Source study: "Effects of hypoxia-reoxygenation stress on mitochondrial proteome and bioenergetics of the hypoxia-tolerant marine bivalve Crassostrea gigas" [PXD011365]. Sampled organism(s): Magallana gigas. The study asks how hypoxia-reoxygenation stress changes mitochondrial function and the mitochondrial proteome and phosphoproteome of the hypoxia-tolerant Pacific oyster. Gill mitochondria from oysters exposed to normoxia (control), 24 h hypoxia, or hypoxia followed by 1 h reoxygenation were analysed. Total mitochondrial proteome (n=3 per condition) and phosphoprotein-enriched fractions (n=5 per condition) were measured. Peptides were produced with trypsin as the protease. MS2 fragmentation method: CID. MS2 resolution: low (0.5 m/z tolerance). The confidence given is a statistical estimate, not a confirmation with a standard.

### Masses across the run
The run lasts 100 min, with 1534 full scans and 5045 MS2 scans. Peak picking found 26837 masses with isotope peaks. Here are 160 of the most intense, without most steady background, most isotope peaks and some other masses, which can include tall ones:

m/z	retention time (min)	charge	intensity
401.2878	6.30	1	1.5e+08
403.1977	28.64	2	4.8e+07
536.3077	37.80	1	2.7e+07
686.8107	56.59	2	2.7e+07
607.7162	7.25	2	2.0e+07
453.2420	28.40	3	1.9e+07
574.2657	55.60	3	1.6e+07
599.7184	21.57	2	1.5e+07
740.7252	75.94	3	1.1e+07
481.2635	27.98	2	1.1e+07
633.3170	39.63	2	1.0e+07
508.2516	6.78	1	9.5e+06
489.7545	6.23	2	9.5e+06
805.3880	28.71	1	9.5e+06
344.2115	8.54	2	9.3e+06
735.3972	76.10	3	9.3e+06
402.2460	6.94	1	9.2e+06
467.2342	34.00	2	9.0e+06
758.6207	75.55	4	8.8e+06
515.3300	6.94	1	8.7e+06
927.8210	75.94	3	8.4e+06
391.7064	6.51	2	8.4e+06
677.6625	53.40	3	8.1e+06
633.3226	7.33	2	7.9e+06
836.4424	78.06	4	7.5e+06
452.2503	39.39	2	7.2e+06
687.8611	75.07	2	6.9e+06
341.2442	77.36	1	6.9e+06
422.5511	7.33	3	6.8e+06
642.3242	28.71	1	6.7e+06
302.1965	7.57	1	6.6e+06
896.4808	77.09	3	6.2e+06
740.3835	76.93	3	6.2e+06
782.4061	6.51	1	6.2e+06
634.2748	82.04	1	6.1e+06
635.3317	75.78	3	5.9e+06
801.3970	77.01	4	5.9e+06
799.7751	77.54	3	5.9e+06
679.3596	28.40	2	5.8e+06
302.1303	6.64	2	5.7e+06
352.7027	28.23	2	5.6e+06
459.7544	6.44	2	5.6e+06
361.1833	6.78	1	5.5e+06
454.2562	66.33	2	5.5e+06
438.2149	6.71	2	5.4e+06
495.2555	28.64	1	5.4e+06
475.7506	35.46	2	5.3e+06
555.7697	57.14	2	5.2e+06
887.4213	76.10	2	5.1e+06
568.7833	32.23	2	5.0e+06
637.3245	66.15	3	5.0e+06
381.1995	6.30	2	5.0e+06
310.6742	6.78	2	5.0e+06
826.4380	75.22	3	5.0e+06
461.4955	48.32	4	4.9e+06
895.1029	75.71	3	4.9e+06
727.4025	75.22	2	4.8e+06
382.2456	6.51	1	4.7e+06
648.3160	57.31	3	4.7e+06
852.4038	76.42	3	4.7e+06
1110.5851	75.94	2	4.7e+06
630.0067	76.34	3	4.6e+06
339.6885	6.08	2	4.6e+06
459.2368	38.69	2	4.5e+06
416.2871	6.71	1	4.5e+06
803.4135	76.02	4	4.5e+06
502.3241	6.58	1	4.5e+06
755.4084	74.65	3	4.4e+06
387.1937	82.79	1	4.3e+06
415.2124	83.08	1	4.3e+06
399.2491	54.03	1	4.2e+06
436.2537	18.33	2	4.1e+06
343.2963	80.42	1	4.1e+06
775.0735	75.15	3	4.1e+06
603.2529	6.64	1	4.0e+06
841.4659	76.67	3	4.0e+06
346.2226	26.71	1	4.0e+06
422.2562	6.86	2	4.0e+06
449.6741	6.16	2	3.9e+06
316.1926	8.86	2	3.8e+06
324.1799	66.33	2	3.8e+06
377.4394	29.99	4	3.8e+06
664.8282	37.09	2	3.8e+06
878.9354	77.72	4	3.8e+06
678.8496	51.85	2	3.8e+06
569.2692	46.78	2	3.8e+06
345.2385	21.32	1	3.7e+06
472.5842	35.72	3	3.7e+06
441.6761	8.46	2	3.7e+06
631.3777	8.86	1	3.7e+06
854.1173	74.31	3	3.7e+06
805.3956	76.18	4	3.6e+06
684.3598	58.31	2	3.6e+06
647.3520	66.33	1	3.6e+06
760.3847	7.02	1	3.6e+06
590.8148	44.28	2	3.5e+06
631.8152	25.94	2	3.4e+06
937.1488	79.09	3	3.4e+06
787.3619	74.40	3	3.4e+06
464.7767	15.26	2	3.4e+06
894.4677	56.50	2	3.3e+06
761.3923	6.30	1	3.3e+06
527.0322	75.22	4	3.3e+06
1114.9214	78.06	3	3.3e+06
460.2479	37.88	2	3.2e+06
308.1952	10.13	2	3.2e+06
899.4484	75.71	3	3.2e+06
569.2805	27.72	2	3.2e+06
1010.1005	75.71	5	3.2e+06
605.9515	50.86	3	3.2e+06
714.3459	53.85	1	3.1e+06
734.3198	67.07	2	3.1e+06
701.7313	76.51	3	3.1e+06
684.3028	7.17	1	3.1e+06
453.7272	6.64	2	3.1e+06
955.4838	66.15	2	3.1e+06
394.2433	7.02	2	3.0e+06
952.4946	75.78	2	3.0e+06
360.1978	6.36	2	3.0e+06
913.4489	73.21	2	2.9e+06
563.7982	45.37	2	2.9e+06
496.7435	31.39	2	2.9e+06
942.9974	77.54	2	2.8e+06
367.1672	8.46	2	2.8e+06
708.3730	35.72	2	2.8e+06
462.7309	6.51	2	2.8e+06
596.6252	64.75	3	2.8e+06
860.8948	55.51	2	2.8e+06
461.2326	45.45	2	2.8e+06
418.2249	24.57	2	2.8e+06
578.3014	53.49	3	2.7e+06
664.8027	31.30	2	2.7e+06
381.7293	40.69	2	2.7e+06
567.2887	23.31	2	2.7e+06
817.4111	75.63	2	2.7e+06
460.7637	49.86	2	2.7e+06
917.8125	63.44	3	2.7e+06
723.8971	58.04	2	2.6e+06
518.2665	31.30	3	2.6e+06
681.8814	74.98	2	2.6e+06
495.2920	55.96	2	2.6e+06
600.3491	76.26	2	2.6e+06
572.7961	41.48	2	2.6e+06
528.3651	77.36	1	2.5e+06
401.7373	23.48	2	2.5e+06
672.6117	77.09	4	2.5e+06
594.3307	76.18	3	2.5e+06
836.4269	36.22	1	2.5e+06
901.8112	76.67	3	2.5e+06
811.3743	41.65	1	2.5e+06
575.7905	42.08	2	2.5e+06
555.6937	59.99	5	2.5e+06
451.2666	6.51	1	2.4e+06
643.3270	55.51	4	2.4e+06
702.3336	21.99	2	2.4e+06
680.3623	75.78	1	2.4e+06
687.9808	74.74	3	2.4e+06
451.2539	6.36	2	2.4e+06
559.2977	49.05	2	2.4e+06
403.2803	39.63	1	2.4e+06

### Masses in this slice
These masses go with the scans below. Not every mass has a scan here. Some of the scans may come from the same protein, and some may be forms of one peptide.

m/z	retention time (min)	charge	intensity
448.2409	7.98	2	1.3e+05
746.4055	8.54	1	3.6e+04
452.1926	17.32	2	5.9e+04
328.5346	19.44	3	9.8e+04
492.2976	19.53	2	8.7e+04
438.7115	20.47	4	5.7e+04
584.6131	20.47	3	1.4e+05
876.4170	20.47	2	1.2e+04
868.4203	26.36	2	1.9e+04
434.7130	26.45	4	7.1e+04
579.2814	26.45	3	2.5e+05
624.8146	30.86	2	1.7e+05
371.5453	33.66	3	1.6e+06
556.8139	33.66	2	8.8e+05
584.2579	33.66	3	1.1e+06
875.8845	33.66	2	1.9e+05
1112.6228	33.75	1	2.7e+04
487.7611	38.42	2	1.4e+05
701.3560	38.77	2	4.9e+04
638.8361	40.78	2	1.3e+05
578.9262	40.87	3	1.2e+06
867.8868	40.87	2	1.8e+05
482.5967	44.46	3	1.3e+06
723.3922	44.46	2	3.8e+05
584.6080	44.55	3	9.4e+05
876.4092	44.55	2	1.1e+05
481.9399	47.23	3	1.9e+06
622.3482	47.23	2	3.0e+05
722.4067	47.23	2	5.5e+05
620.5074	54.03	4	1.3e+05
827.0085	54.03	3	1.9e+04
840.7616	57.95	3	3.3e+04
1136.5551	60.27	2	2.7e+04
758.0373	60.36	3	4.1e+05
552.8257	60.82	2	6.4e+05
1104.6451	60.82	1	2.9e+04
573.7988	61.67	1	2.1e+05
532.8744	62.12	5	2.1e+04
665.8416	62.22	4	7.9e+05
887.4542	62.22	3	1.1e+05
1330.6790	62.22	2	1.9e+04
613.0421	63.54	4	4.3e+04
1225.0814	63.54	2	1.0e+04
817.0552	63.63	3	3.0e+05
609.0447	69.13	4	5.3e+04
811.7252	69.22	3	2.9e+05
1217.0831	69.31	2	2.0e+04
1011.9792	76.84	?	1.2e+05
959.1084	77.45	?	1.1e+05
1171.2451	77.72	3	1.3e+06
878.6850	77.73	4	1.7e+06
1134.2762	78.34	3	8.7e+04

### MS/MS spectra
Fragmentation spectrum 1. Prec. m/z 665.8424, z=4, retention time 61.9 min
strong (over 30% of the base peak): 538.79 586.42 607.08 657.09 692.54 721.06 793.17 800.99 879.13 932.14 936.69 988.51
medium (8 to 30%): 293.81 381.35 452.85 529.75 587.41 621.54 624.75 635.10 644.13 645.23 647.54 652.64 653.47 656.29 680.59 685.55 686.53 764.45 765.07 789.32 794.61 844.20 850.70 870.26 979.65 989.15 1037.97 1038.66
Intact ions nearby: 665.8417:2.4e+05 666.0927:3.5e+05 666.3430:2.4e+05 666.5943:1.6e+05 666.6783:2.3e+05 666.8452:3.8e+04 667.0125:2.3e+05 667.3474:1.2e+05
Match: FLKDGDIDGDGSLDERELVPTLQK
P(correct): 90%
Ions assigned:
293.81: y5(2+)
452.85: b8(2+)
538.79: b10(2+)
586.42: y5
587.41: y5+i
607.08: y10(2+)
624.75: y17(3+)
685.55: y6
692.54: b19(3+)
721.06: y12(2+)
764.45: y13(2+)
789.32: b7 or b15(2+)
793.17: y14(2+)
800.99: y22(3+)
850.70: y15(2+)
879.13: y16(2+)
932.14: b17(2+)
936.69: y17(2+)
979.65: b18-H2O(2+)
988.51: b18(2+)
1037.97: b19(2+)

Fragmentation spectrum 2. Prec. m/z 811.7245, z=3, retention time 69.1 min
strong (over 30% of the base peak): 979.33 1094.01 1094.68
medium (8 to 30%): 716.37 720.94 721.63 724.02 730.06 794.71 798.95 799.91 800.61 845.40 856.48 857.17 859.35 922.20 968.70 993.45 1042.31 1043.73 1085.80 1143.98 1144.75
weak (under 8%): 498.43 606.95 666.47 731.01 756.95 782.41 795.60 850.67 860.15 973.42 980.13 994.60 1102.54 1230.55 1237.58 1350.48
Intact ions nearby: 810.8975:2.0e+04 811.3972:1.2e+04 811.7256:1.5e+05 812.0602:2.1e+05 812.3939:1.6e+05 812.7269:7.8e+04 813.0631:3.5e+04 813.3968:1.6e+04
Match: FVTENMDRPIQEQEFAFGFK
P(correct): 99%
Ions assigned:
498.43: y4
606.95: y10-H2O(2+)
666.47: b11(2+)
716.37: y6
720.94: y12(2+)
730.06: y18(3+)
794.71: b13(2+)
798.95: y13(2+)
845.40: y7
856.48: y14(2+)
859.35: b14(2+)
922.20: y15(2+)
968.70: b16(2+)
973.42: y8
979.33: y16(2+)
993.45: b8
994.60: b8+i
1042.31: b17(2+)
1043.73: y17(2+)
1094.01: y18(2+)
1102.54: y9
1143.98: b19(2+) or y19(2+)
1230.55: y10

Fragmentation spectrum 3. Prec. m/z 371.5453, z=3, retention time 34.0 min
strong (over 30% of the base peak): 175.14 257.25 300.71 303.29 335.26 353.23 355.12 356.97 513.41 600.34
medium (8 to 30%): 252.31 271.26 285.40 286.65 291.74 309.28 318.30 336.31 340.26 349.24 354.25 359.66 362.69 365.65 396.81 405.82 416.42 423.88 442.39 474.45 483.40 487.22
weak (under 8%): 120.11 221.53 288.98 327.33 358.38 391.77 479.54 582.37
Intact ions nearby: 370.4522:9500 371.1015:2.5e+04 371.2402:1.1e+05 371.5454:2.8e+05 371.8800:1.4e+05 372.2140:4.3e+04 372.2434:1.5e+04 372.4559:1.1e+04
Match: SSQTHGVRLK
P(correct): 85%
Ions assigned:
175.14: b2
271.26: b5(2+) or y7(3+)
285.40: b8(3+) or b3-H2O
286.65: y5(2+)
303.29: b3
340.26: b7-H2O(2+)
349.24: b7(2+)
355.12: y6(2+)
365.65: p-H2O(3+)
405.82: y7(2+)
416.42: y3
513.41: y9(2+)

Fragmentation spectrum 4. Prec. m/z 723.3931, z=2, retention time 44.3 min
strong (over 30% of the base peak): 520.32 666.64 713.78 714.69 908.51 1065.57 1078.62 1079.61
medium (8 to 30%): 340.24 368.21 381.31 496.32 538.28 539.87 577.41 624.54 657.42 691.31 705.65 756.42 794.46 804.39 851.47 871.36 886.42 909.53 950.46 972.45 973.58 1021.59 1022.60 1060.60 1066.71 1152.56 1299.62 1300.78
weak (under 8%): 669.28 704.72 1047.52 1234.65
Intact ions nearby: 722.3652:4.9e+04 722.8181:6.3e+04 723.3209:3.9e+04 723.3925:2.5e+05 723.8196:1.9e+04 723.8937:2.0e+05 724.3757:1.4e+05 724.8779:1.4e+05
Match: GGPGVGLGGGLKDSFK
P(correct): 99%
Ions assigned:
340.24: a5
368.21: b5
381.31: y3
496.32: y4
520.32: b7-H2O
538.28: b7
539.87: y11(2+)
577.41: b8-H2O
657.42: y14-H2O(2+)
666.64: y14(2+)
691.31: b10-H2O
714.69: p-H2O(2+)
794.46: y7
804.39: b11-H2O
851.47: y8
908.51: y9
909.53: y9+i
950.46: b12
1021.59: y10
1022.60: y10+i
1047.52: b13-H2O
1060.60: y11-H2O
1065.57: b13
1066.71: b13+i
1078.62: y11
1079.61: y11+i
1152.56: b14
1234.65: y13
1299.62: b15
1300.78: b15+i

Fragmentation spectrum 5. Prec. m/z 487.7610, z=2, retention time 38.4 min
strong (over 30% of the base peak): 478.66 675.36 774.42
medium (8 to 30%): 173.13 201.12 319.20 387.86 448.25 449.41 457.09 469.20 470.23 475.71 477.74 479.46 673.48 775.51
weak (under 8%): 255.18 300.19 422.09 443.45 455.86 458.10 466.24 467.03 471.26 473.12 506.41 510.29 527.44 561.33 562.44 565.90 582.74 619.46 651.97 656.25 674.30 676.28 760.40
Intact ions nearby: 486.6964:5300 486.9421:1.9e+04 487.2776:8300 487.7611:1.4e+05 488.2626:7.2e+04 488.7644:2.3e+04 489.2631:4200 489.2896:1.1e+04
Match: SLVNLEGDK
P(correct): 99%
Ions assigned:
173.13: a2
201.12: b2
300.19: b3
319.20: y3
387.86: y7(2+)
448.25: y4
478.66: p-H2O(2+)
510.29: b5-NH3
527.44: b5
561.33: y5
656.25: b6
675.36: y6
676.28: y6+i
774.42: y7
775.51: y7+i

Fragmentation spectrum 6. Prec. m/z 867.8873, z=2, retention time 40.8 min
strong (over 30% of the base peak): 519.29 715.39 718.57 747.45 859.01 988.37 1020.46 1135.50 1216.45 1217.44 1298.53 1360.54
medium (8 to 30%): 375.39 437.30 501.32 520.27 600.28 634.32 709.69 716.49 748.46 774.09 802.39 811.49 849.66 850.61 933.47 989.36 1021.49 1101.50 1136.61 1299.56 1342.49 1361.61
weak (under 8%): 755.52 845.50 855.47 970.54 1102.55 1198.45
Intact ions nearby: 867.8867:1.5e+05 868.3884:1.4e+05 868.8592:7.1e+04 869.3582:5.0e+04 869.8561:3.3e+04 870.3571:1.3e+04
Match: LGEHYDSADLDGSPMK
P(correct): 99%
Ions assigned:
375.39: y3
437.30: b4
501.32: y5-H2O
519.29: y5
520.27: y5+i
600.28: b5
634.32: y6
715.39: b6
716.49: b6+i
718.57: y13(2+)
747.45: y7
748.46: y7+i
802.39: b7
811.49: y15(2+)
855.47: b8-H2O
859.01: p-H2O(2+)
933.47: y9
970.54: b9-H2O
988.37: b9
989.36: b9+i
1020.46: y10
1021.49: y10+i
1101.50: b10
1102.55: b10+i
1135.50: y11
1136.61: y11+i
1198.45: b11-H2O
1216.45: b11
1217.44: b11+i
1298.53: y12
1299.56: y12+i
1342.49: b13-H2O
1360.54: b13
1361.61: b13+i

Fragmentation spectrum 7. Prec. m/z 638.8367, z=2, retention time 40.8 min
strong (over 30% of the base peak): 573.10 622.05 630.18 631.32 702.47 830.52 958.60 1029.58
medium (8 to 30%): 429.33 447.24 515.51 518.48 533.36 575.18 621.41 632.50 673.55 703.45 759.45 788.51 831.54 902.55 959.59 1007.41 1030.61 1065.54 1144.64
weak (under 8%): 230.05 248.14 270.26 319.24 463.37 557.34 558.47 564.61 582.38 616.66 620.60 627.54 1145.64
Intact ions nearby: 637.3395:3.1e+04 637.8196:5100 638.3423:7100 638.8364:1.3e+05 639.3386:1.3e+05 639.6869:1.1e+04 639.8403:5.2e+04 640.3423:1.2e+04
Match: IRTFLAQQADN
P(correct): 99%
Ions assigned:
230.05: y2-H2O
248.14: y2
270.26: b2
319.24: y3
447.24: y4
515.51: b9(2+)
518.48: b4
557.34: y5-H2O
573.10: b10(2+)
575.18: y5
582.38: y10(2+)
630.18: p-H2O(2+)
702.47: b6
703.45: b6+i
759.45: y7
830.52: b7
831.54: b7+i
958.60: b8
959.59: b8+i
1007.41: y9
1029.58: b9
1030.61: b9+i
1144.64: b10

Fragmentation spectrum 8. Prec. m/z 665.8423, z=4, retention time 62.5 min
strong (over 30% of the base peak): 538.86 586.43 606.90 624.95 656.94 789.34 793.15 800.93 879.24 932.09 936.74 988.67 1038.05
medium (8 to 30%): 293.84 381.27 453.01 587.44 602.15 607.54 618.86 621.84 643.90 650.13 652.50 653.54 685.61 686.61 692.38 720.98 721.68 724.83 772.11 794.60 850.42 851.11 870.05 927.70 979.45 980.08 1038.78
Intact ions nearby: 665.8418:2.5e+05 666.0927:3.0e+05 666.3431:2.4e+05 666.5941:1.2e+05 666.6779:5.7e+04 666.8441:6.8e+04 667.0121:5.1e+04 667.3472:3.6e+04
The same precursor as scan 1. Recurring here: scan 1's y10(2+), y12(2+), y14(2+), y15(2+), y16(2+), y17(2+), y17(3+) and y22(3+).
Match: FLKDGDIDGDGSLDERELVPTLQK
P(correct): 90%
Ions assigned:
293.84: y5(2+)
453.01: b8(2+)
538.86: b10(2+)
586.43: y5
587.44: y5+i
606.90: y10(2+)
621.84: b17(3+)
624.95: y17(3+)
685.61: y6
720.98: y12(2+)
724.83: b14(2+) or b20(3+)
789.34: b7 or b15(2+)
793.15: y14(2+)
800.93: y22(3+)
850.42: y15(2+)
870.05: y16-H2O(2+)
879.24: y16(2+)
927.70: y8 or y17-H2O(2+)
932.09: b17(2+)
936.74: y17(2+)
979.45: b18-H2O(2+)
988.67: b18(2+)
1038.05: b19(2+)

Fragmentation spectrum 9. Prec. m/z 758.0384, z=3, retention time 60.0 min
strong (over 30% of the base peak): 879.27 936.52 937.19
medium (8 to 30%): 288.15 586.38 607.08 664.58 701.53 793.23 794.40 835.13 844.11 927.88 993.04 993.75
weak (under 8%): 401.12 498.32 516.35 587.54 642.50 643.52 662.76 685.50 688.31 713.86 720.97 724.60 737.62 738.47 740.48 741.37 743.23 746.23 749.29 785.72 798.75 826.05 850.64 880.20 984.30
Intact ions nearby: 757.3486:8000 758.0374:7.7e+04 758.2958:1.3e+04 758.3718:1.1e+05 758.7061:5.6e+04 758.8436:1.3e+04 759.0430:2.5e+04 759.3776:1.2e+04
Compared with scan 8, this peptide measures about 388.25 Da lighter. Recurring here: scan 8's y5, y6, y10(2+), y12(2+), y14(2+), y15(2+), y16(2+) and y17(2+). Shifted by that mass, divided by the ion's charge: scan 8's b19(2+) to 844.11 (b16(2+) here).
Match: DGDIDGDGSLDERELVPTLQK
P(correct): 99%
Ions assigned:
288.15: b3
401.12: b4
498.32: b5-H2O
516.35: b5
586.38: y5
587.54: y5+i
607.08: y10(2+)
664.58: y11(2+) or b13-H2O(2+)
685.50: y6
688.31: b7
720.97: y12(2+)
793.23: y14(2+)
798.75: y7
835.13: b16-H2O(2+)
844.11: b16(2+)
850.64: y15(2+)
879.27: y16(2+)
936.52: y17(2+)
993.04: y18(2+)

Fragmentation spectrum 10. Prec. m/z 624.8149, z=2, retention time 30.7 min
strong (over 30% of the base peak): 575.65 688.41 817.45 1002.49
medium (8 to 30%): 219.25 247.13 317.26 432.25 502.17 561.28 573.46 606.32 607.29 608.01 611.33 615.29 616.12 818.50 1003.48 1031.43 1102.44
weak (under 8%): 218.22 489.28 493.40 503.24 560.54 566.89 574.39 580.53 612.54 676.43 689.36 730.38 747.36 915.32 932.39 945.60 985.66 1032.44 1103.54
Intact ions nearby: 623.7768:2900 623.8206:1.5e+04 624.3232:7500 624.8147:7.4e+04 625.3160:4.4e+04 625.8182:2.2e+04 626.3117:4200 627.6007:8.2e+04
Match: VFGQEDAGQVAK
P(correct): 99%
Ions assigned:
218.22: y2
219.25: a2
247.13: b2
317.26: y3
432.25: b4
502.17: y5 or y10(2+)
561.28: b5
573.46: y6
574.39: y6+i
575.65: y11(2+)
616.12: p-H2O(2+)
676.43: b6
688.41: y7
689.36: y7+i
730.38: b7-NH3
747.36: b7
817.45: y8
818.50: y8+i
915.32: b9-NH3
932.39: b9
945.60: y9
1002.49: y10
1003.48: y10+i
1031.43: b10
1032.44: b10+i
1102.44: b11
1103.54: b11+i

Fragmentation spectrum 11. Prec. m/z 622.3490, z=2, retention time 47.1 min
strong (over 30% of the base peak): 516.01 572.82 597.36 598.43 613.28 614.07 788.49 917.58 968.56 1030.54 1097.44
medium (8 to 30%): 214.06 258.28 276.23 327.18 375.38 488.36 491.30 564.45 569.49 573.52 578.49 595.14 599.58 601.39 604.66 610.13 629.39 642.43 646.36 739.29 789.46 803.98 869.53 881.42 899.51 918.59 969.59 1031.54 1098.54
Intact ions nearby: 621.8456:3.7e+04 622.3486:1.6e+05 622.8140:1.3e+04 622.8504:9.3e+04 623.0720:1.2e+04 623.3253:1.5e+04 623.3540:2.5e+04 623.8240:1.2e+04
Match: VNLEGDKLVEK
P(correct): 99%
Ions assigned:
214.06: b2
258.28: y2-H2O
276.23: y2
327.18: b3
375.38: y3
488.36: y4
516.01: y9(2+)
572.82: y10(2+)
613.28: p-H2O(2+)
788.49: y7
789.46: y7+i
869.53: b8
899.51: y8-H2O
917.58: y8
918.59: y8+i
968.56: b9
969.59: b9+i
1030.54: y9
1031.54: y9+i

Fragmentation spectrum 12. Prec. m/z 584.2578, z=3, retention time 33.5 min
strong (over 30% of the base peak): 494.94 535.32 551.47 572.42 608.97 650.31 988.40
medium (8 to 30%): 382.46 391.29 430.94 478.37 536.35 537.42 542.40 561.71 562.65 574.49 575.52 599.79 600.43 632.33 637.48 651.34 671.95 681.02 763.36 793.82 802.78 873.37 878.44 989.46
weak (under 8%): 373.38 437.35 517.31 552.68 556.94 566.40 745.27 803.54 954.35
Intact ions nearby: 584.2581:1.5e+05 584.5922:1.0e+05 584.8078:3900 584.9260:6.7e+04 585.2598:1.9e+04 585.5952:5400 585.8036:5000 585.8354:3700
Compared with scan 6, the neutral mass is about 15.99 Da heavier. The peaks in common include that scan's b9. Shifted by that mass: scan 6's y3 to 391.29, y5 to 535.32, y6 to 650.31, y7 to 763.36.
Match: LGEHYDSADLDGSPM[+15.9949]K
P(correct): 99%
Ions assigned:
382.46: y7(2+)
391.29: y3
478.37: y4
494.94: b9(2+)
517.31: y5-H2O
535.32: y5
536.35: y5+i
542.40: b10-H2O(2+)
551.47: b10(2+)
599.79: b11-H2O(2+)
608.97: b11(2+)
632.33: y6-H2O
637.48: b12(2+)
650.31: y6
651.34: y6+i
671.95: b13-H2O(2+)
681.02: b13(2+)
763.36: y7
793.82: b15-H2O(2+)
802.78: b15(2+)
873.37: b8
878.44: y8
988.40: b9
989.46: b9+i

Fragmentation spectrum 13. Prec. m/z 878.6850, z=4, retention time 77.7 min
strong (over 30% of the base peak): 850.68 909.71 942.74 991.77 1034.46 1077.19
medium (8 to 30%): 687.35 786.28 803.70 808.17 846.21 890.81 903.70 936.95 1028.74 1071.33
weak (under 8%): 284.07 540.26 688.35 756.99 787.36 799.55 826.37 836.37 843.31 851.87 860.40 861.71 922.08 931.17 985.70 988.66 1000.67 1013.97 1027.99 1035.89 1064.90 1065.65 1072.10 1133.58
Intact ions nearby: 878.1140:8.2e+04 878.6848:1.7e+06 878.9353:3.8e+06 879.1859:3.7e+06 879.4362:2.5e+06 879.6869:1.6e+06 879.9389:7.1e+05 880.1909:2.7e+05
Match: [+42.0106]-AGLQQFVGSWQETEKEGFEEMATALGLAADKK
P(correct): 90%
Ions assigned:
284.07: b3
540.26: b5
687.35: b6
688.35: b6+i
786.28: b7
787.36: b7+i
799.55: y22(3+)
843.31: b8
890.81: y17(2+)
903.70: y25-H2O(3+) or y25-NH3(3+)
909.71: y25(3+)
942.74: y26(3+)
991.77: y27(3+)
1034.46: y28(3+)
1077.19: y29(3+)
1133.58: y31(3+)

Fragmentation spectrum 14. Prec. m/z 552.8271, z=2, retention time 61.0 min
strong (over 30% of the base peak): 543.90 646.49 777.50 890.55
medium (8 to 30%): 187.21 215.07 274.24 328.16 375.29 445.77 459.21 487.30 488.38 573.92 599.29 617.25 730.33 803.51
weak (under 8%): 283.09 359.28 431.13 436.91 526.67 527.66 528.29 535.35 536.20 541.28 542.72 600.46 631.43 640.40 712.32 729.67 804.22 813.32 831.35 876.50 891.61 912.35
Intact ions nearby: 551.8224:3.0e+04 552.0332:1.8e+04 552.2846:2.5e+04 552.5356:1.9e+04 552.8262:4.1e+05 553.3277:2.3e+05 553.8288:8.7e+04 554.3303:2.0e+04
Match: TLLMSALTVR
P(correct): 99%
Ions assigned:
187.21: a2
215.07: b2
274.24: y2
328.16: b3
375.29: y3
431.13: a4
445.77: y8(2+)
459.21: b4
488.38: y4
528.29: b5-H2O
541.28: y5-H2O
543.90: p-H2O(2+)
599.29: b6-H2O
617.25: b6
646.49: y6
712.32: b7-H2O
730.33: b7
777.50: y7
803.51: a8
813.32: b8-H2O
831.35: b8
890.55: y8
891.61: y8+i

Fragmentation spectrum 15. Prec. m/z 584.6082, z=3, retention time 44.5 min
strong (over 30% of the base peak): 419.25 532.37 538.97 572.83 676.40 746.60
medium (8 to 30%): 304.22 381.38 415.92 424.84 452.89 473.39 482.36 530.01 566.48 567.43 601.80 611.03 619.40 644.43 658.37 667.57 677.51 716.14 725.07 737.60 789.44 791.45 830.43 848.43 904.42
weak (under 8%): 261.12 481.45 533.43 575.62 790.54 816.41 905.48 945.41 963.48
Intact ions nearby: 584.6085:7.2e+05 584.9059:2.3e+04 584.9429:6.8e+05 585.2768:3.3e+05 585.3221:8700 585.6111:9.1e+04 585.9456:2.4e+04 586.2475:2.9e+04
Compared with scan 8, the neutral mass is about 908.54 Da lighter. Recurring here: scan 8's b8(2+). Moved by the same mass, divided by the ion's charge: that scan's y16(2+) to 424.84 (y8(2+) here), y17(2+) to 482.36 (y9(2+) here).
Match: FLKDGDIDGDGSLDER
P(correct): 99%
Ions assigned:
261.12: b2
304.22: y2
415.92: y8-H2O(2+)
419.25: y3
424.84: y8(2+)
452.89: b8(2+)
481.45: b9(2+)
482.36: y9(2+)
532.37: y4
533.43: y4+i
538.97: y10(2+) or b10(2+)
567.43: b11(2+)
601.80: b12-H2O(2+)
611.03: b12(2+)
619.40: y5
667.57: b13(2+)
676.40: y6 or b6
725.07: b14(2+)
737.60: y14-H2O(2+)
746.60: y14(2+)
789.44: b7 or b15(2+)
791.45: y7
830.43: y8-H2O
848.43: y8
904.42: b8
905.48: b8+i
945.41: y9-H2O
963.48: y9

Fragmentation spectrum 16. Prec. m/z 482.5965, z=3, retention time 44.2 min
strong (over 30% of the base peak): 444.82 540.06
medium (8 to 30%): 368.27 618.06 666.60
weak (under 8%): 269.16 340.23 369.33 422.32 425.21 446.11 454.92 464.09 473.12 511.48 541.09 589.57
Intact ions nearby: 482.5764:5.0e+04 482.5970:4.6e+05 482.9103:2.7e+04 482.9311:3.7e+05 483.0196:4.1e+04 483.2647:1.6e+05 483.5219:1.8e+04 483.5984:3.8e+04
The same neutral mass as scan 4, at another charge and at about the same time. The peaks in common include scan 4's b5, y11(2+) and y14(2+).
Match: GGPGVGLGGGLKDSFK
P(correct): 90%
Ions assigned:
340.23: a5
368.27: b5
369.33: b5+i
444.82: y14(3+)
454.92: y9(2+)
511.48: y10(2+)
540.06: y11(2+)
589.57: y12(2+)
618.06: y13(2+)
666.60: y14(2+)

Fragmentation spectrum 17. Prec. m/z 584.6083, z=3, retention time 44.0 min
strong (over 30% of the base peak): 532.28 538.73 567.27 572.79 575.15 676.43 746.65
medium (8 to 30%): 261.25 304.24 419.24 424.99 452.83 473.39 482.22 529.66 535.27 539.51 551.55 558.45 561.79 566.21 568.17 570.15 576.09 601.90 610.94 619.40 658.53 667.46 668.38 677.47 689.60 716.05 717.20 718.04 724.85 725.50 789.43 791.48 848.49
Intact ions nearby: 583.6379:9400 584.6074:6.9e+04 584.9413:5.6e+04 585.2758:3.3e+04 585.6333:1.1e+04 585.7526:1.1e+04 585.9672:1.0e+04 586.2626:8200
Same precursor as scan 15 and at about the same time. Shared peaks include that scan's y3, y4, y5, y7, y8, y8(2+), y9(2+) and y14(2+).
Match: FLKDGDIDGDGSLDER
P(correct): 99%
Ions assigned:
261.25: b2
304.24: y2
419.24: y3
424.99: y8(2+)
452.83: b8(2+)
482.22: y9(2+)
532.28: y4
538.73: y10(2+) or b10(2+)
558.45: b11-H2O(2+)
567.27: b11(2+)
601.90: b12-H2O(2+)
610.94: b12(2+)
619.40: y5
667.46: b13(2+)
676.43: y6 or b6
716.05: b14-H2O(2+)
724.85: b14(2+)
746.65: y14(2+)
789.43: b7 or b15(2+)
791.48: y7
848.49: y8

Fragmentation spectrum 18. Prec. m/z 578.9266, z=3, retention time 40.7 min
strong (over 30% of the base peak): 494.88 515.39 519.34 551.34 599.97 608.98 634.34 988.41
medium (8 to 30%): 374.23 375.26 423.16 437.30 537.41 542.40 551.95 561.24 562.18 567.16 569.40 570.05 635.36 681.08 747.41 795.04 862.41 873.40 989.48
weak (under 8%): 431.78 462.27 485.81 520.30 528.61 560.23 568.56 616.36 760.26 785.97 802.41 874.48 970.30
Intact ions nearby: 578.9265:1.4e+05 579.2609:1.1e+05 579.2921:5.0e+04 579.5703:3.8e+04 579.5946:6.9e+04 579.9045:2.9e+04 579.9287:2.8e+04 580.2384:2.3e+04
The same neutral mass as scan 6, in a different charge state and at about the same time. The peaks in common include scan 6's b4, b7, b9, y3, y5, y6 and y7.
Match: LGEHYDSADLDGSPMK
P(correct): 99%
Ions assigned:
374.23: y7(2+)
375.26: y3
431.78: y8(2+)
437.30: b4
462.27: y4
485.81: b9-H2O(2+)
494.88: b9(2+)
519.34: y5
520.30: y5+i
542.40: b10-H2O(2+)
551.34: b10(2+)
568.56: y11(2+)
599.97: b11-H2O(2+)
608.98: b11(2+)
616.36: y6-H2O
634.34: y6
635.36: y6+i
681.08: b13(2+)
747.41: y7
785.97: b15-H2O(2+)
795.04: b15(2+)
802.41: b7
862.41: y8
873.40: b8
874.48: b8+i
988.41: b9
989.48: b9+i

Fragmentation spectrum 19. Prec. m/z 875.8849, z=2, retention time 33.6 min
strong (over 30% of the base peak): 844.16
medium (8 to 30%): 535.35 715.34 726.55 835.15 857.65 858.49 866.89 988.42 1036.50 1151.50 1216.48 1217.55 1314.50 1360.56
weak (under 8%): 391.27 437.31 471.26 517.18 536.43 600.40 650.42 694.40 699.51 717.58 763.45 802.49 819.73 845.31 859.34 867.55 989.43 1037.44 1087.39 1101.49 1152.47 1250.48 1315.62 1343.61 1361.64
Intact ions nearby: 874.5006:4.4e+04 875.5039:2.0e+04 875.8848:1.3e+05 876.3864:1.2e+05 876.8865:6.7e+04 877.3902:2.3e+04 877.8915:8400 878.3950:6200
The same neutral mass as scan 12, in a different charge state and at about the same time. Shared peaks include scan 12's b9, y3, y5, y6 and y7.
Match: LGEHYDSADLDGSPM[+15.9949]K
P(correct): 99%
Ions assigned:
391.27: y3
437.31: b4
517.18: y5-H2O
535.35: y5
536.43: y5+i
600.40: b5
650.42: y6
715.34: b6
726.55: y13(2+)
763.45: y7
802.49: b7
866.89: p-H2O(2+)
988.42: b9
989.43: b9+i
1036.50: y10
1037.44: y10+i
1101.49: b10
1151.50: y11
1152.47: y11+i
1216.48: b11
1217.55: b11+i
1314.50: y12
1315.62: y12+i
1343.61: b13-NH3
1360.56: b13
1361.64: b13+i

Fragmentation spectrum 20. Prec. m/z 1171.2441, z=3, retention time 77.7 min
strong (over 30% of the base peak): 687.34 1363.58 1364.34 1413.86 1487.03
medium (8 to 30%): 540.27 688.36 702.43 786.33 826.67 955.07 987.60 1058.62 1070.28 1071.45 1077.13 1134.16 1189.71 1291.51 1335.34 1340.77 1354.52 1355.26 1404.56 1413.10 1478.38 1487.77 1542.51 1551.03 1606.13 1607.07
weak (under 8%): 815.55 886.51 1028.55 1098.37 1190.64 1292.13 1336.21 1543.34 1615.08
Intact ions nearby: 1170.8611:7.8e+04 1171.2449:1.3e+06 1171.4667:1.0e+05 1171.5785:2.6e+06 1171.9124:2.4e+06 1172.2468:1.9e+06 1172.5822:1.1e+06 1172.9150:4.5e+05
Same neutral mass as scan 13, at another charge and at about the same time. Recurring here: that scan's b5, b6, b7 and y29(3+).
Match: [+42.0106]-AGLQQFVGSWQETEKEGFEEMATALGLAADKK
P(correct): 99%
Ions assigned:
540.27: b5
687.34: b6
688.36: b6+i
702.43: y7
786.33: b7
815.55: y8
826.67: y16(2+)
886.51: y9
955.07: y18(2+)
987.60: y10
1058.62: y11
1070.28: y20(2+)
1077.13: y29(3+)
1189.71: y12
1190.64: y12+i
1291.51: y23(2+)
1335.34: y24(2+)
1363.58: y25(2+)
1413.10: y26(2+)
1487.03: y27(2+)
1551.03: y28(2+)
1615.08: y29(2+)

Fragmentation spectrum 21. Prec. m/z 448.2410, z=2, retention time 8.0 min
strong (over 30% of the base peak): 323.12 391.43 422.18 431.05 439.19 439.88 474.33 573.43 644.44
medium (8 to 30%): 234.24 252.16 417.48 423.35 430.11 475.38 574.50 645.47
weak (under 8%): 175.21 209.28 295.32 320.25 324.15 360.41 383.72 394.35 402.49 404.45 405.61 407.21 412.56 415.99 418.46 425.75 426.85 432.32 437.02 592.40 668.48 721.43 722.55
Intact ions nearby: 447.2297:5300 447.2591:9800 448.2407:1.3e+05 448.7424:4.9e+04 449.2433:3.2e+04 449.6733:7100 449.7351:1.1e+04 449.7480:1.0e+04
Match: GGHAVGLER
P(correct): 99%
Ions assigned:
175.21: y1
234.24: b3-H2O
252.16: b3
323.12: b4
391.43: y7(2+)
417.48: y3
422.18: b5
423.35: b5+i
439.19: p-H2O(2+)
474.33: y4
475.38: y4+i
573.43: y5
574.50: y5+i
592.40: b7
644.44: y6
645.47: y6+i
721.43: b8
722.55: b8+i

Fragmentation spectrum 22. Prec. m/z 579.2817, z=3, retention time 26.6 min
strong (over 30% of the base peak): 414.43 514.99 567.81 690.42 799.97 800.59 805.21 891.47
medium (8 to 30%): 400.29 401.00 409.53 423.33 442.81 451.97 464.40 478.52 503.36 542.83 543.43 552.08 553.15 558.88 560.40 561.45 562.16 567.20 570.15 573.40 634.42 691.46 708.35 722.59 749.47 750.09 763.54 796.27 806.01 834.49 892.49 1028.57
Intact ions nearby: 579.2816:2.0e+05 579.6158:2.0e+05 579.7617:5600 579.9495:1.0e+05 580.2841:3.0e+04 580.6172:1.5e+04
Match: HTNQNLHGAEMNITR
P(correct): 99%
Ions assigned:
414.43: b7-H2O(2+)
423.33: b7(2+)
442.81: b8-H2O(2+)
451.97: b8(2+)
478.52: b9-H2O(2+)
503.36: y4
514.99: y9(2+)
542.83: b10-H2O(2+)
552.08: b10(2+)
573.40: p-H2O(3+)
634.42: y5
690.42: b6-H2O
691.46: b6-H2O+i
708.35: b6
749.47: y13(2+)
763.54: y6
799.97: y14(2+)
834.49: y7
891.47: y8
892.49: y8+i
1028.57: y9

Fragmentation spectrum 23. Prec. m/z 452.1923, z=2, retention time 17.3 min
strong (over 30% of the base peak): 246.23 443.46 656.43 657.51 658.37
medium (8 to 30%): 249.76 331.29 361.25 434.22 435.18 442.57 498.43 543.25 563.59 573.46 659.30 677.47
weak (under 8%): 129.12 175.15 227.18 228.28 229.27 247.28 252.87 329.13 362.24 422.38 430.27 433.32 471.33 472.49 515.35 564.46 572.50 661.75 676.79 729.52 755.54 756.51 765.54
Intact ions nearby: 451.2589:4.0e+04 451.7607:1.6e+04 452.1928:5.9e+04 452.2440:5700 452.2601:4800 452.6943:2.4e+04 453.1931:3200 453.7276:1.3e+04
Match: [-17.0265]-QMYHDAR
P(correct): 98%
Ions assigned:
175.15: y1
228.28: y2-H2O
246.23: y2
249.76: y4(2+)
331.29: y5(2+)
361.25: y3
362.24: y3+i
443.46: p-H2O(2+)
498.43: y4
515.35: a4
543.25: b4
658.37: b5
659.30: b5+i

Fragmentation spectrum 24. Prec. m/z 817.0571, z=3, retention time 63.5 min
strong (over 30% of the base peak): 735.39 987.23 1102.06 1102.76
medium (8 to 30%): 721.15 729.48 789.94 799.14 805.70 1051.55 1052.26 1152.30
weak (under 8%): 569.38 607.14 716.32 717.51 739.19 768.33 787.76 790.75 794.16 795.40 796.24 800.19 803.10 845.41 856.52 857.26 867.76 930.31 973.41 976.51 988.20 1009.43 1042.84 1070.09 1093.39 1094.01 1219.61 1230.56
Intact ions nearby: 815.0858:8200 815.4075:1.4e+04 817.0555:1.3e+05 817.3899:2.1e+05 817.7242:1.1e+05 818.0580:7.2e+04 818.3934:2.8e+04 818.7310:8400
Against scan 2, this peptide measures about 16.00 Da heavier. Shared peaks include scan 2's y6, y7, y8, y10, y12(2+), y13(2+) and y14(2+). Shifted by that mass, divided by the ion's charge: that scan's b8 to 1009.43, b16(2+) to 976.51, y16(2+) to 987.23, y17(2+) to 1051.55, y18(2+) to 1102.06.
Match: FVTENM[+15.9949]DRPIQEQEFAFGFK
P(correct): 99%
Ions assigned:
569.38: y5
716.32: y6
717.51: y6+i
721.15: y12(2+)
735.39: y18(3+)
789.94: y13-H2O(2+)
799.14: y13(2+)
845.41: y7
856.52: y14(2+)
973.41: y8
976.51: b16(2+)
987.23: y16(2+)
1009.43: b8
1051.55: y17(2+)
1102.06: y18(2+)
1152.30: b19(2+)
1219.61: b10
1230.56: y10

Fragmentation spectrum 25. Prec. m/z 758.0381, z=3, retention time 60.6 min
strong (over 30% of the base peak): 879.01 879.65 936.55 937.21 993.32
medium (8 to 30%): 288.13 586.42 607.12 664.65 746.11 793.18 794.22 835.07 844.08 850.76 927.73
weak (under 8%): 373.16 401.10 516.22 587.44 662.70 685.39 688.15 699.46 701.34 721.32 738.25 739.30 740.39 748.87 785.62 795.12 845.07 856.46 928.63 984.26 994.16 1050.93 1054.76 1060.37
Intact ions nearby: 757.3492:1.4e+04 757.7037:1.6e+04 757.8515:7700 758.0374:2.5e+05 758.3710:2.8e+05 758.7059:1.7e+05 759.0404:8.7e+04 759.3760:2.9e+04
The same precursor as scan 9. The peaks in common include scan 9's y5, y6, y10(2+), y14(2+), y15(2+), y16(2+), y17(2+) and y18(2+).
Match: DGDIDGDGSLDERELVPTLQK
P(correct): 99%
Ions assigned:
288.13: b3
401.10: b4
516.22: b5
586.42: y5
587.44: y5+i
607.12: y10(2+)
664.65: y11(2+)
685.39: y6
688.15: b7
793.18: y14(2+)
835.07: b16-H2O(2+)
844.08: b16(2+)
850.76: y15(2+)
879.01: y16(2+)
927.73: y8 or y17-H2O(2+)
936.55: y17(2+)
993.32: y18(2+)
1060.37: b11

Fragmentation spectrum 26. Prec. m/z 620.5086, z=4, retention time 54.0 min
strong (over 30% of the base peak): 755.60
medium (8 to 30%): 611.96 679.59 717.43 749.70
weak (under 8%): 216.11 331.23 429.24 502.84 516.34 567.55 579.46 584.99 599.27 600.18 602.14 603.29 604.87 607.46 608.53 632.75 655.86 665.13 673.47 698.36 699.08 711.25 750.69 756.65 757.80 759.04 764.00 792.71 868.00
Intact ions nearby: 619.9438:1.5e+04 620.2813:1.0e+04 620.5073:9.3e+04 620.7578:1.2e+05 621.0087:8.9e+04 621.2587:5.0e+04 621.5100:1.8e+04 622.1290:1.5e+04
Match: SQDLATEHAMMMEFGDSDHNGR
P(correct): 99%
Ions assigned:
216.11: b2
331.23: b3
502.84: y9(2+)
655.86: y17(3+)
679.59: y18(3+)
698.36: y12(2+)
717.43: a7 or y19(3+)
749.70: y20-H2O(3+) or y20-NH3(3+)
755.60: y20(3+)

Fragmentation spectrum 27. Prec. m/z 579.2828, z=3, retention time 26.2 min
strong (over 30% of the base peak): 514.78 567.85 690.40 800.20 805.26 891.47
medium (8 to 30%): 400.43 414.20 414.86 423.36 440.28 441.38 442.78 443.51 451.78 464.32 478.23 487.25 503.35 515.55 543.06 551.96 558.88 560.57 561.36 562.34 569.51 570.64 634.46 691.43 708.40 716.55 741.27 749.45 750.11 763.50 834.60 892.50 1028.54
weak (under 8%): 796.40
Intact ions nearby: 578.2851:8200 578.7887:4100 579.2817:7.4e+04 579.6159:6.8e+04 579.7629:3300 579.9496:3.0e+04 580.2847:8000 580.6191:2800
The same precursor as scan 22 and at about the same time. The peaks in common include that scan's y5, y6, y7, y8, y9, y9(2+), y13(2+) and y14(2+).
Match: HTNQNLHGAEMNITR
P(correct): 99%
Ions assigned:
423.36: b7(2+)
442.78: b8-H2O(2+)
451.78: b8(2+)
464.32: b4-NH3
487.25: b9(2+)
503.35: y4
514.78: y9(2+)
543.06: b10-H2O(2+)
551.96: b10(2+)
634.46: y5
690.40: b6-H2O
708.40: b6
749.45: y13(2+)
763.50: y6
800.20: y14(2+)
834.60: y7
891.47: y8
892.50: y8+i
1028.54: y9

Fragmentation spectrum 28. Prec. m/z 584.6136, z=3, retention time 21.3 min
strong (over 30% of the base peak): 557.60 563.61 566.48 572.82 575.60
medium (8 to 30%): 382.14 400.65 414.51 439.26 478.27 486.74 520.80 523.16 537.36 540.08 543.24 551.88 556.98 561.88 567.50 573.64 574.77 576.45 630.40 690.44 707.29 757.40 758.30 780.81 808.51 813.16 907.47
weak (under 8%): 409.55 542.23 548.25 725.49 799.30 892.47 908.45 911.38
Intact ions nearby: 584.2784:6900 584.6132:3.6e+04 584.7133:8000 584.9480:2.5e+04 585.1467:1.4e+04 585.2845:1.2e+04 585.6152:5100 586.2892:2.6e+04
Compared with scan 27, the neutral mass is about 15.99 Da heavier. Recurring here: scan 27's b10(2+). Shifted by that mass, divided by the ion's charge: scan 27's y8 to 907.47, y9(2+) to 523.16, y13(2+) to 757.40.
Match: HTNQNLHGAEM[+15.9949]NITR
P(correct): 90%
Ions assigned:
478.27: b9-H2O(2+)
523.16: y9(2+)
551.88: b10(2+)
757.40: y13(2+)
907.47: y8
908.45: y8+i

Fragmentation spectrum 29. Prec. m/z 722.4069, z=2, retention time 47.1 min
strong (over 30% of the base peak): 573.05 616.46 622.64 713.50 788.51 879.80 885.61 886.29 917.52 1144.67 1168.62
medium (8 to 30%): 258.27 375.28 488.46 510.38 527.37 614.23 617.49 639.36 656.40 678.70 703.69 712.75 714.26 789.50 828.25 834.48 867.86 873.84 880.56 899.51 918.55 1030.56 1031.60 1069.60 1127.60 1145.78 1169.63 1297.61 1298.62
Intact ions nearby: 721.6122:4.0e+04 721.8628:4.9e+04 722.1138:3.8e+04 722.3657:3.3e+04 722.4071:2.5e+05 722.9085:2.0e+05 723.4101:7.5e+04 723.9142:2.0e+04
Compared with scan 11, the neutral mass is about 200.12 Da heavier. The two peak together, so the shorter may have broken off the longer in the ion source. Recurring here: that scan's y3, y4, y7, y8, y9 and y10(2+). Moved by the same mass: scan 11's b3 to 527.37 (b5 here), b8 to 1069.60 (b10 here), b9 to 1168.62 (b11 here).
Match: SLVNLEGDKLVEK
P(correct): 99%
Ions assigned:
258.27: y2-H2O
375.28: y3
488.46: y4
510.38: b5-NH3
527.37: b5
573.05: y10(2+)
616.46: y5
617.49: y5+i
622.64: y11(2+)
639.36: b6-NH3
656.40: b6
788.51: y7
789.50: y7+i
899.51: y8-H2O
917.52: y8
918.55: y8+i
1030.56: y9
1031.60: y9+i
1069.60: b10
1127.60: y10-NH3
1144.67: y10
1145.78: y10+i
1168.62: b11
1169.63: b11+i
1297.61: b12
1298.62: b12+i

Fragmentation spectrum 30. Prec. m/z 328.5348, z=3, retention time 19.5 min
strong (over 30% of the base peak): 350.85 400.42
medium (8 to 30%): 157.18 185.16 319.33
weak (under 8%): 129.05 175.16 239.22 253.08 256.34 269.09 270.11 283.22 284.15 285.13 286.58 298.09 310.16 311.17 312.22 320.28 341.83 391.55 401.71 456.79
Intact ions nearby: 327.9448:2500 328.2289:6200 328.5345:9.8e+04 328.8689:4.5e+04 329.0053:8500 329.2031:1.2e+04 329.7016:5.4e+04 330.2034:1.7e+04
Match: ALVPDNVKK
P(correct): 90%
Ions assigned:
157.18: a2
185.16: b2
284.15: b3
350.85: y6(2+)
400.42: y7(2+)
456.79: y8(2+)

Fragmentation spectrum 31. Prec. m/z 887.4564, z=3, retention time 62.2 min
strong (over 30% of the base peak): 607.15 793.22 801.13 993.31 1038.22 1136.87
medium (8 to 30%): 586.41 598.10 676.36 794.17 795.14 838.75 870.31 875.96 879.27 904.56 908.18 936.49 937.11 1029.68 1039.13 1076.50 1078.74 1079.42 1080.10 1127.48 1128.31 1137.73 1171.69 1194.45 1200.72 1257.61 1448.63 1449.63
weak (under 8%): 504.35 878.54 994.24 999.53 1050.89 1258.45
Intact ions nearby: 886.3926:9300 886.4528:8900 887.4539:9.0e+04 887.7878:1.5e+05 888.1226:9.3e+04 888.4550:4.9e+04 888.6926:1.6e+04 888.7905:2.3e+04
Same neutral mass as scan 1, at another charge and at about the same time. The peaks in common include that scan's b19(2+), y5, y10(2+), y14(2+), y16(2+), y17(2+) and y22(3+).
Match: FLKDGDIDGDGSLDERELVPTLQK
P(correct): 90%
Ions assigned:
504.35: b4
586.41: y5
607.15: y10(2+)
676.36: b6
793.22: y14(2+)
801.13: y22(3+)
838.75: y23(3+) or b23(3+)
879.27: y16(2+)
904.56: b8
936.49: y17(2+)
993.31: y18(2+)
1038.22: b19(2+)
1050.89: y19(2+)
1076.50: b10
1079.42: y20(2+)
1128.31: b21-H2O(2+) or y21-NH3(2+)
1136.87: y21(2+)
1200.72: y22(2+)
1257.61: b23(2+) or y23(2+)
1448.63: b14
1449.63: b14+i

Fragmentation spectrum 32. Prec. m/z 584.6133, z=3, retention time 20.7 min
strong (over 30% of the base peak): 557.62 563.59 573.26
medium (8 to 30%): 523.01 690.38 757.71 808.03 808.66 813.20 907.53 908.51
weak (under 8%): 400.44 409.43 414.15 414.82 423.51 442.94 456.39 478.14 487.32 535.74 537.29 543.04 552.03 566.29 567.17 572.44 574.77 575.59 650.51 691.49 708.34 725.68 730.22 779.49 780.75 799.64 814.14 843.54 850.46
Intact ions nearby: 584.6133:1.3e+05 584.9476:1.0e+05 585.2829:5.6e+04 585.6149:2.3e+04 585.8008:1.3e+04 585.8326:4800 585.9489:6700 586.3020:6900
Same precursor as scan 28. Recurring here: that scan's y8, y9(2+) and y13(2+).
Match: HTNQNLHGAEM[+15.9949]NITR
P(correct): 99%
Ions assigned:
523.01: y9(2+)
690.38: b6-H2O
691.49: b6-H2O+i
708.34: b6
757.71: y13(2+)
779.49: y6
808.03: y14(2+)
850.46: y7
907.53: y8
908.51: y8+i

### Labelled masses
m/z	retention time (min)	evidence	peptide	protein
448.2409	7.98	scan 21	GGHAVGLER	Cytochrome c oxidase subunit 5B, mitochondrial (K1PZT2)
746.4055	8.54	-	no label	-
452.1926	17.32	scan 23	[-17.0265]-QMYHDAR	Fatty acid-binding protein, brain (K1QPM9)
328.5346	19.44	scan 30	ALVPDNVKK	Transcription and mRNA export factor ENY2 (A0A8W8KJL4)
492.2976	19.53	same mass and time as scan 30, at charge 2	ALVPDNVKK	Transcription and mRNA export factor ENY2 (A0A8W8KJL4)
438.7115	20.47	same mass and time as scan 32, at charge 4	HTNQNLHGAEM[+15.9949]NITR	Fatty acid-binding protein, brain (K1QPM9)
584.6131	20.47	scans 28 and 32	HTNQNLHGAEM[+15.9949]NITR	Fatty acid-binding protein, brain (K1QPM9)
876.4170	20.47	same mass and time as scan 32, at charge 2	HTNQNLHGAEM[+15.9949]NITR	Fatty acid-binding protein, brain (K1QPM9)
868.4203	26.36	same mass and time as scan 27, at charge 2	HTNQNLHGAEMNITR	Fatty acid-binding protein, brain (K1QPM9)
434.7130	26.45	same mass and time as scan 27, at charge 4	HTNQNLHGAEMNITR	Fatty acid-binding protein, brain (K1QPM9)
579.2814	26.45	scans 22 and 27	HTNQNLHGAEMNITR	Fatty acid-binding protein, brain (K1QPM9)
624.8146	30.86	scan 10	VFGQEDAGQVAK	EF-hand domain-containing protein (A0A8W8IHX0)
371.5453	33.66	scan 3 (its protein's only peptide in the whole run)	SSQTHGVRLK	C2H2-type domain-containing protein (K1S162) (rests on one peptide)
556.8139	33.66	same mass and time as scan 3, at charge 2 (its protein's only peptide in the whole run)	SSQTHGVRLK	C2H2-type domain-containing protein (K1S162) (rests on one peptide)
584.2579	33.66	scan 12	LGEHYDSADLDGSPM[+15.9949]K	Fatty acid-binding protein, brain (K1QPM9)
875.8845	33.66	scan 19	LGEHYDSADLDGSPM[+15.9949]K	Fatty acid-binding protein, brain (K1QPM9)
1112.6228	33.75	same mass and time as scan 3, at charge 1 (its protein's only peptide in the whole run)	SSQTHGVRLK	C2H2-type domain-containing protein (K1S162) (rests on one peptide)
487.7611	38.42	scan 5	SLVNLEGDK	Fatty acid-binding protein, brain (K1QPM9)
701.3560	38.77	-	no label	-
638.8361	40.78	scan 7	IRTFLAQQADN	Transcription and mRNA export factor ENY2 (A0A8W8KJL4)
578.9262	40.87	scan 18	LGEHYDSADLDGSPMK	Fatty acid-binding protein, brain (K1QPM9)
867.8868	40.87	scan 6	LGEHYDSADLDGSPMK	Fatty acid-binding protein, brain (K1QPM9)
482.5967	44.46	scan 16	GGPGVGLGGGLKDSFK	Cytochrome c oxidase subunit 5B, mitochondrial (K1PZT2)
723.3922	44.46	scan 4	GGPGVGLGGGLKDSFK	Cytochrome c oxidase subunit 5B, mitochondrial (K1PZT2)
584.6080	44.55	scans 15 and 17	FLKDGDIDGDGSLDER	EF-hand domain-containing protein (A0A8W8L284)
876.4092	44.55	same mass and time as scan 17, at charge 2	FLKDGDIDGDGSLDER	EF-hand domain-containing protein (A0A8W8L284)
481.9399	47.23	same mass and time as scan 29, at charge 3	SLVNLEGDKLVEK	Fatty acid-binding protein, brain (K1QPM9)
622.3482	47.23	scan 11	VNLEGDKLVEK	Fatty acid-binding protein, brain (K1QPM9)
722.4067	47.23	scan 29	SLVNLEGDKLVEK	Fatty acid-binding protein, brain (K1QPM9)
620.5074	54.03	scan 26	SQDLATEHAMMMEFGDSDHNGR	EF-hand domain-containing protein (A0A8W8L284)
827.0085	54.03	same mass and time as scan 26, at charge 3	SQDLATEHAMMMEFGDSDHNGR	EF-hand domain-containing protein (A0A8W8L284)
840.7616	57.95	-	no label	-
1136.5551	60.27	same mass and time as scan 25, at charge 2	DGDIDGDGSLDERELVPTLQK	EF-hand domain-containing protein (A0A8W8L284)
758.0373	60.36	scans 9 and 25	DGDIDGDGSLDERELVPTLQK	EF-hand domain-containing protein (A0A8W8L284)
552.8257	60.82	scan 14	TLLMSALTVR	Microsomal glutathione S-transferase 1 (A0A8W8LAE1)
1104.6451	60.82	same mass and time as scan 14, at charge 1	TLLMSALTVR	Microsomal glutathione S-transferase 1 (A0A8W8LAE1)
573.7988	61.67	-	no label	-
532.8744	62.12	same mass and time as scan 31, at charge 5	FLKDGDIDGDGSLDERELVPTLQK	EF-hand domain-containing protein (A0A8W8L284)
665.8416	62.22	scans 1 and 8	FLKDGDIDGDGSLDERELVPTLQK	EF-hand domain-containing protein (A0A8W8L284)
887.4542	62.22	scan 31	FLKDGDIDGDGSLDERELVPTLQK	EF-hand domain-containing protein (A0A8W8L284)
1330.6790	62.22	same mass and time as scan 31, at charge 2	FLKDGDIDGDGSLDERELVPTLQK	EF-hand domain-containing protein (A0A8W8L284)
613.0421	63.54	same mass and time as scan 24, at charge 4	FVTENM[+15.9949]DRPIQEQEFAFGFK	EF-hand domain-containing protein (A0A8W8IHX0)
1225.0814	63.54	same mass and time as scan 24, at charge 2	FVTENM[+15.9949]DRPIQEQEFAFGFK	EF-hand domain-containing protein (A0A8W8IHX0)
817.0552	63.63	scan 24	FVTENM[+15.9949]DRPIQEQEFAFGFK	EF-hand domain-containing protein (A0A8W8IHX0)
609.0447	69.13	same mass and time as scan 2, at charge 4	FVTENMDRPIQEQEFAFGFK	EF-hand domain-containing protein (A0A8W8IHX0)
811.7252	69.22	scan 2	FVTENMDRPIQEQEFAFGFK	EF-hand domain-containing protein (A0A8W8IHX0)
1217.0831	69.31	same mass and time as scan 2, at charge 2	FVTENMDRPIQEQEFAFGFK	EF-hand domain-containing protein (A0A8W8IHX0)
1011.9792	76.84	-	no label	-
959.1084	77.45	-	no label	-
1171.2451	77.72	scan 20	[+42.0106]-AGLQQFVGSWQETEKEGFEEMATALGLAADKK	Fatty acid-binding protein, brain (K1QPM9)
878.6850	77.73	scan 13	[+42.0106]-AGLQQFVGSWQETEKEGFEEMATALGLAADKK	Fatty acid-binding protein, brain (K1QPM9)
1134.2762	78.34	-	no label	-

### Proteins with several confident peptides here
- Scans 1, 8, 9, 15, 17, 25, 26 and 31: 4 peptides of EF-hand domain-containing protein (A0A8W8L284, Magallana gigas). These scans cover residues 64-85 and 113-136 of its 141 residues.
- Scans 2, 10 and 24: 2 peptides of EF-hand domain-containing protein (A0A8W8IHX0, Magallana gigas). These scans cover residues 144-175 of its 217 residues.
- Scans 4, 16 and 21: 2 peptides of Cytochrome c oxidase subunit 5B, mitochondrial (CGI_10019936, K1PZT2, Magallana gigas). These scans cover residues 34-49 and 63-71 of its 171 residues.
- Scans 5, 6, 11, 12, 13, 18, 19, 20, 22, 23, 27, 28, 29 and 32: 7 peptides of Fatty acid-binding protein, brain (CGI_10011204, K1QPM9, Magallana gigas). These scans cover residues 2-40 and 71-114 of its 140 residues.
- Scans 7 and 30: 2 peptides of Transcription and mRNA export factor ENY2 (A0A8W8KJL4, Magallana gigas). These scans cover residues 77-85 and 91-101 of its 101 residues.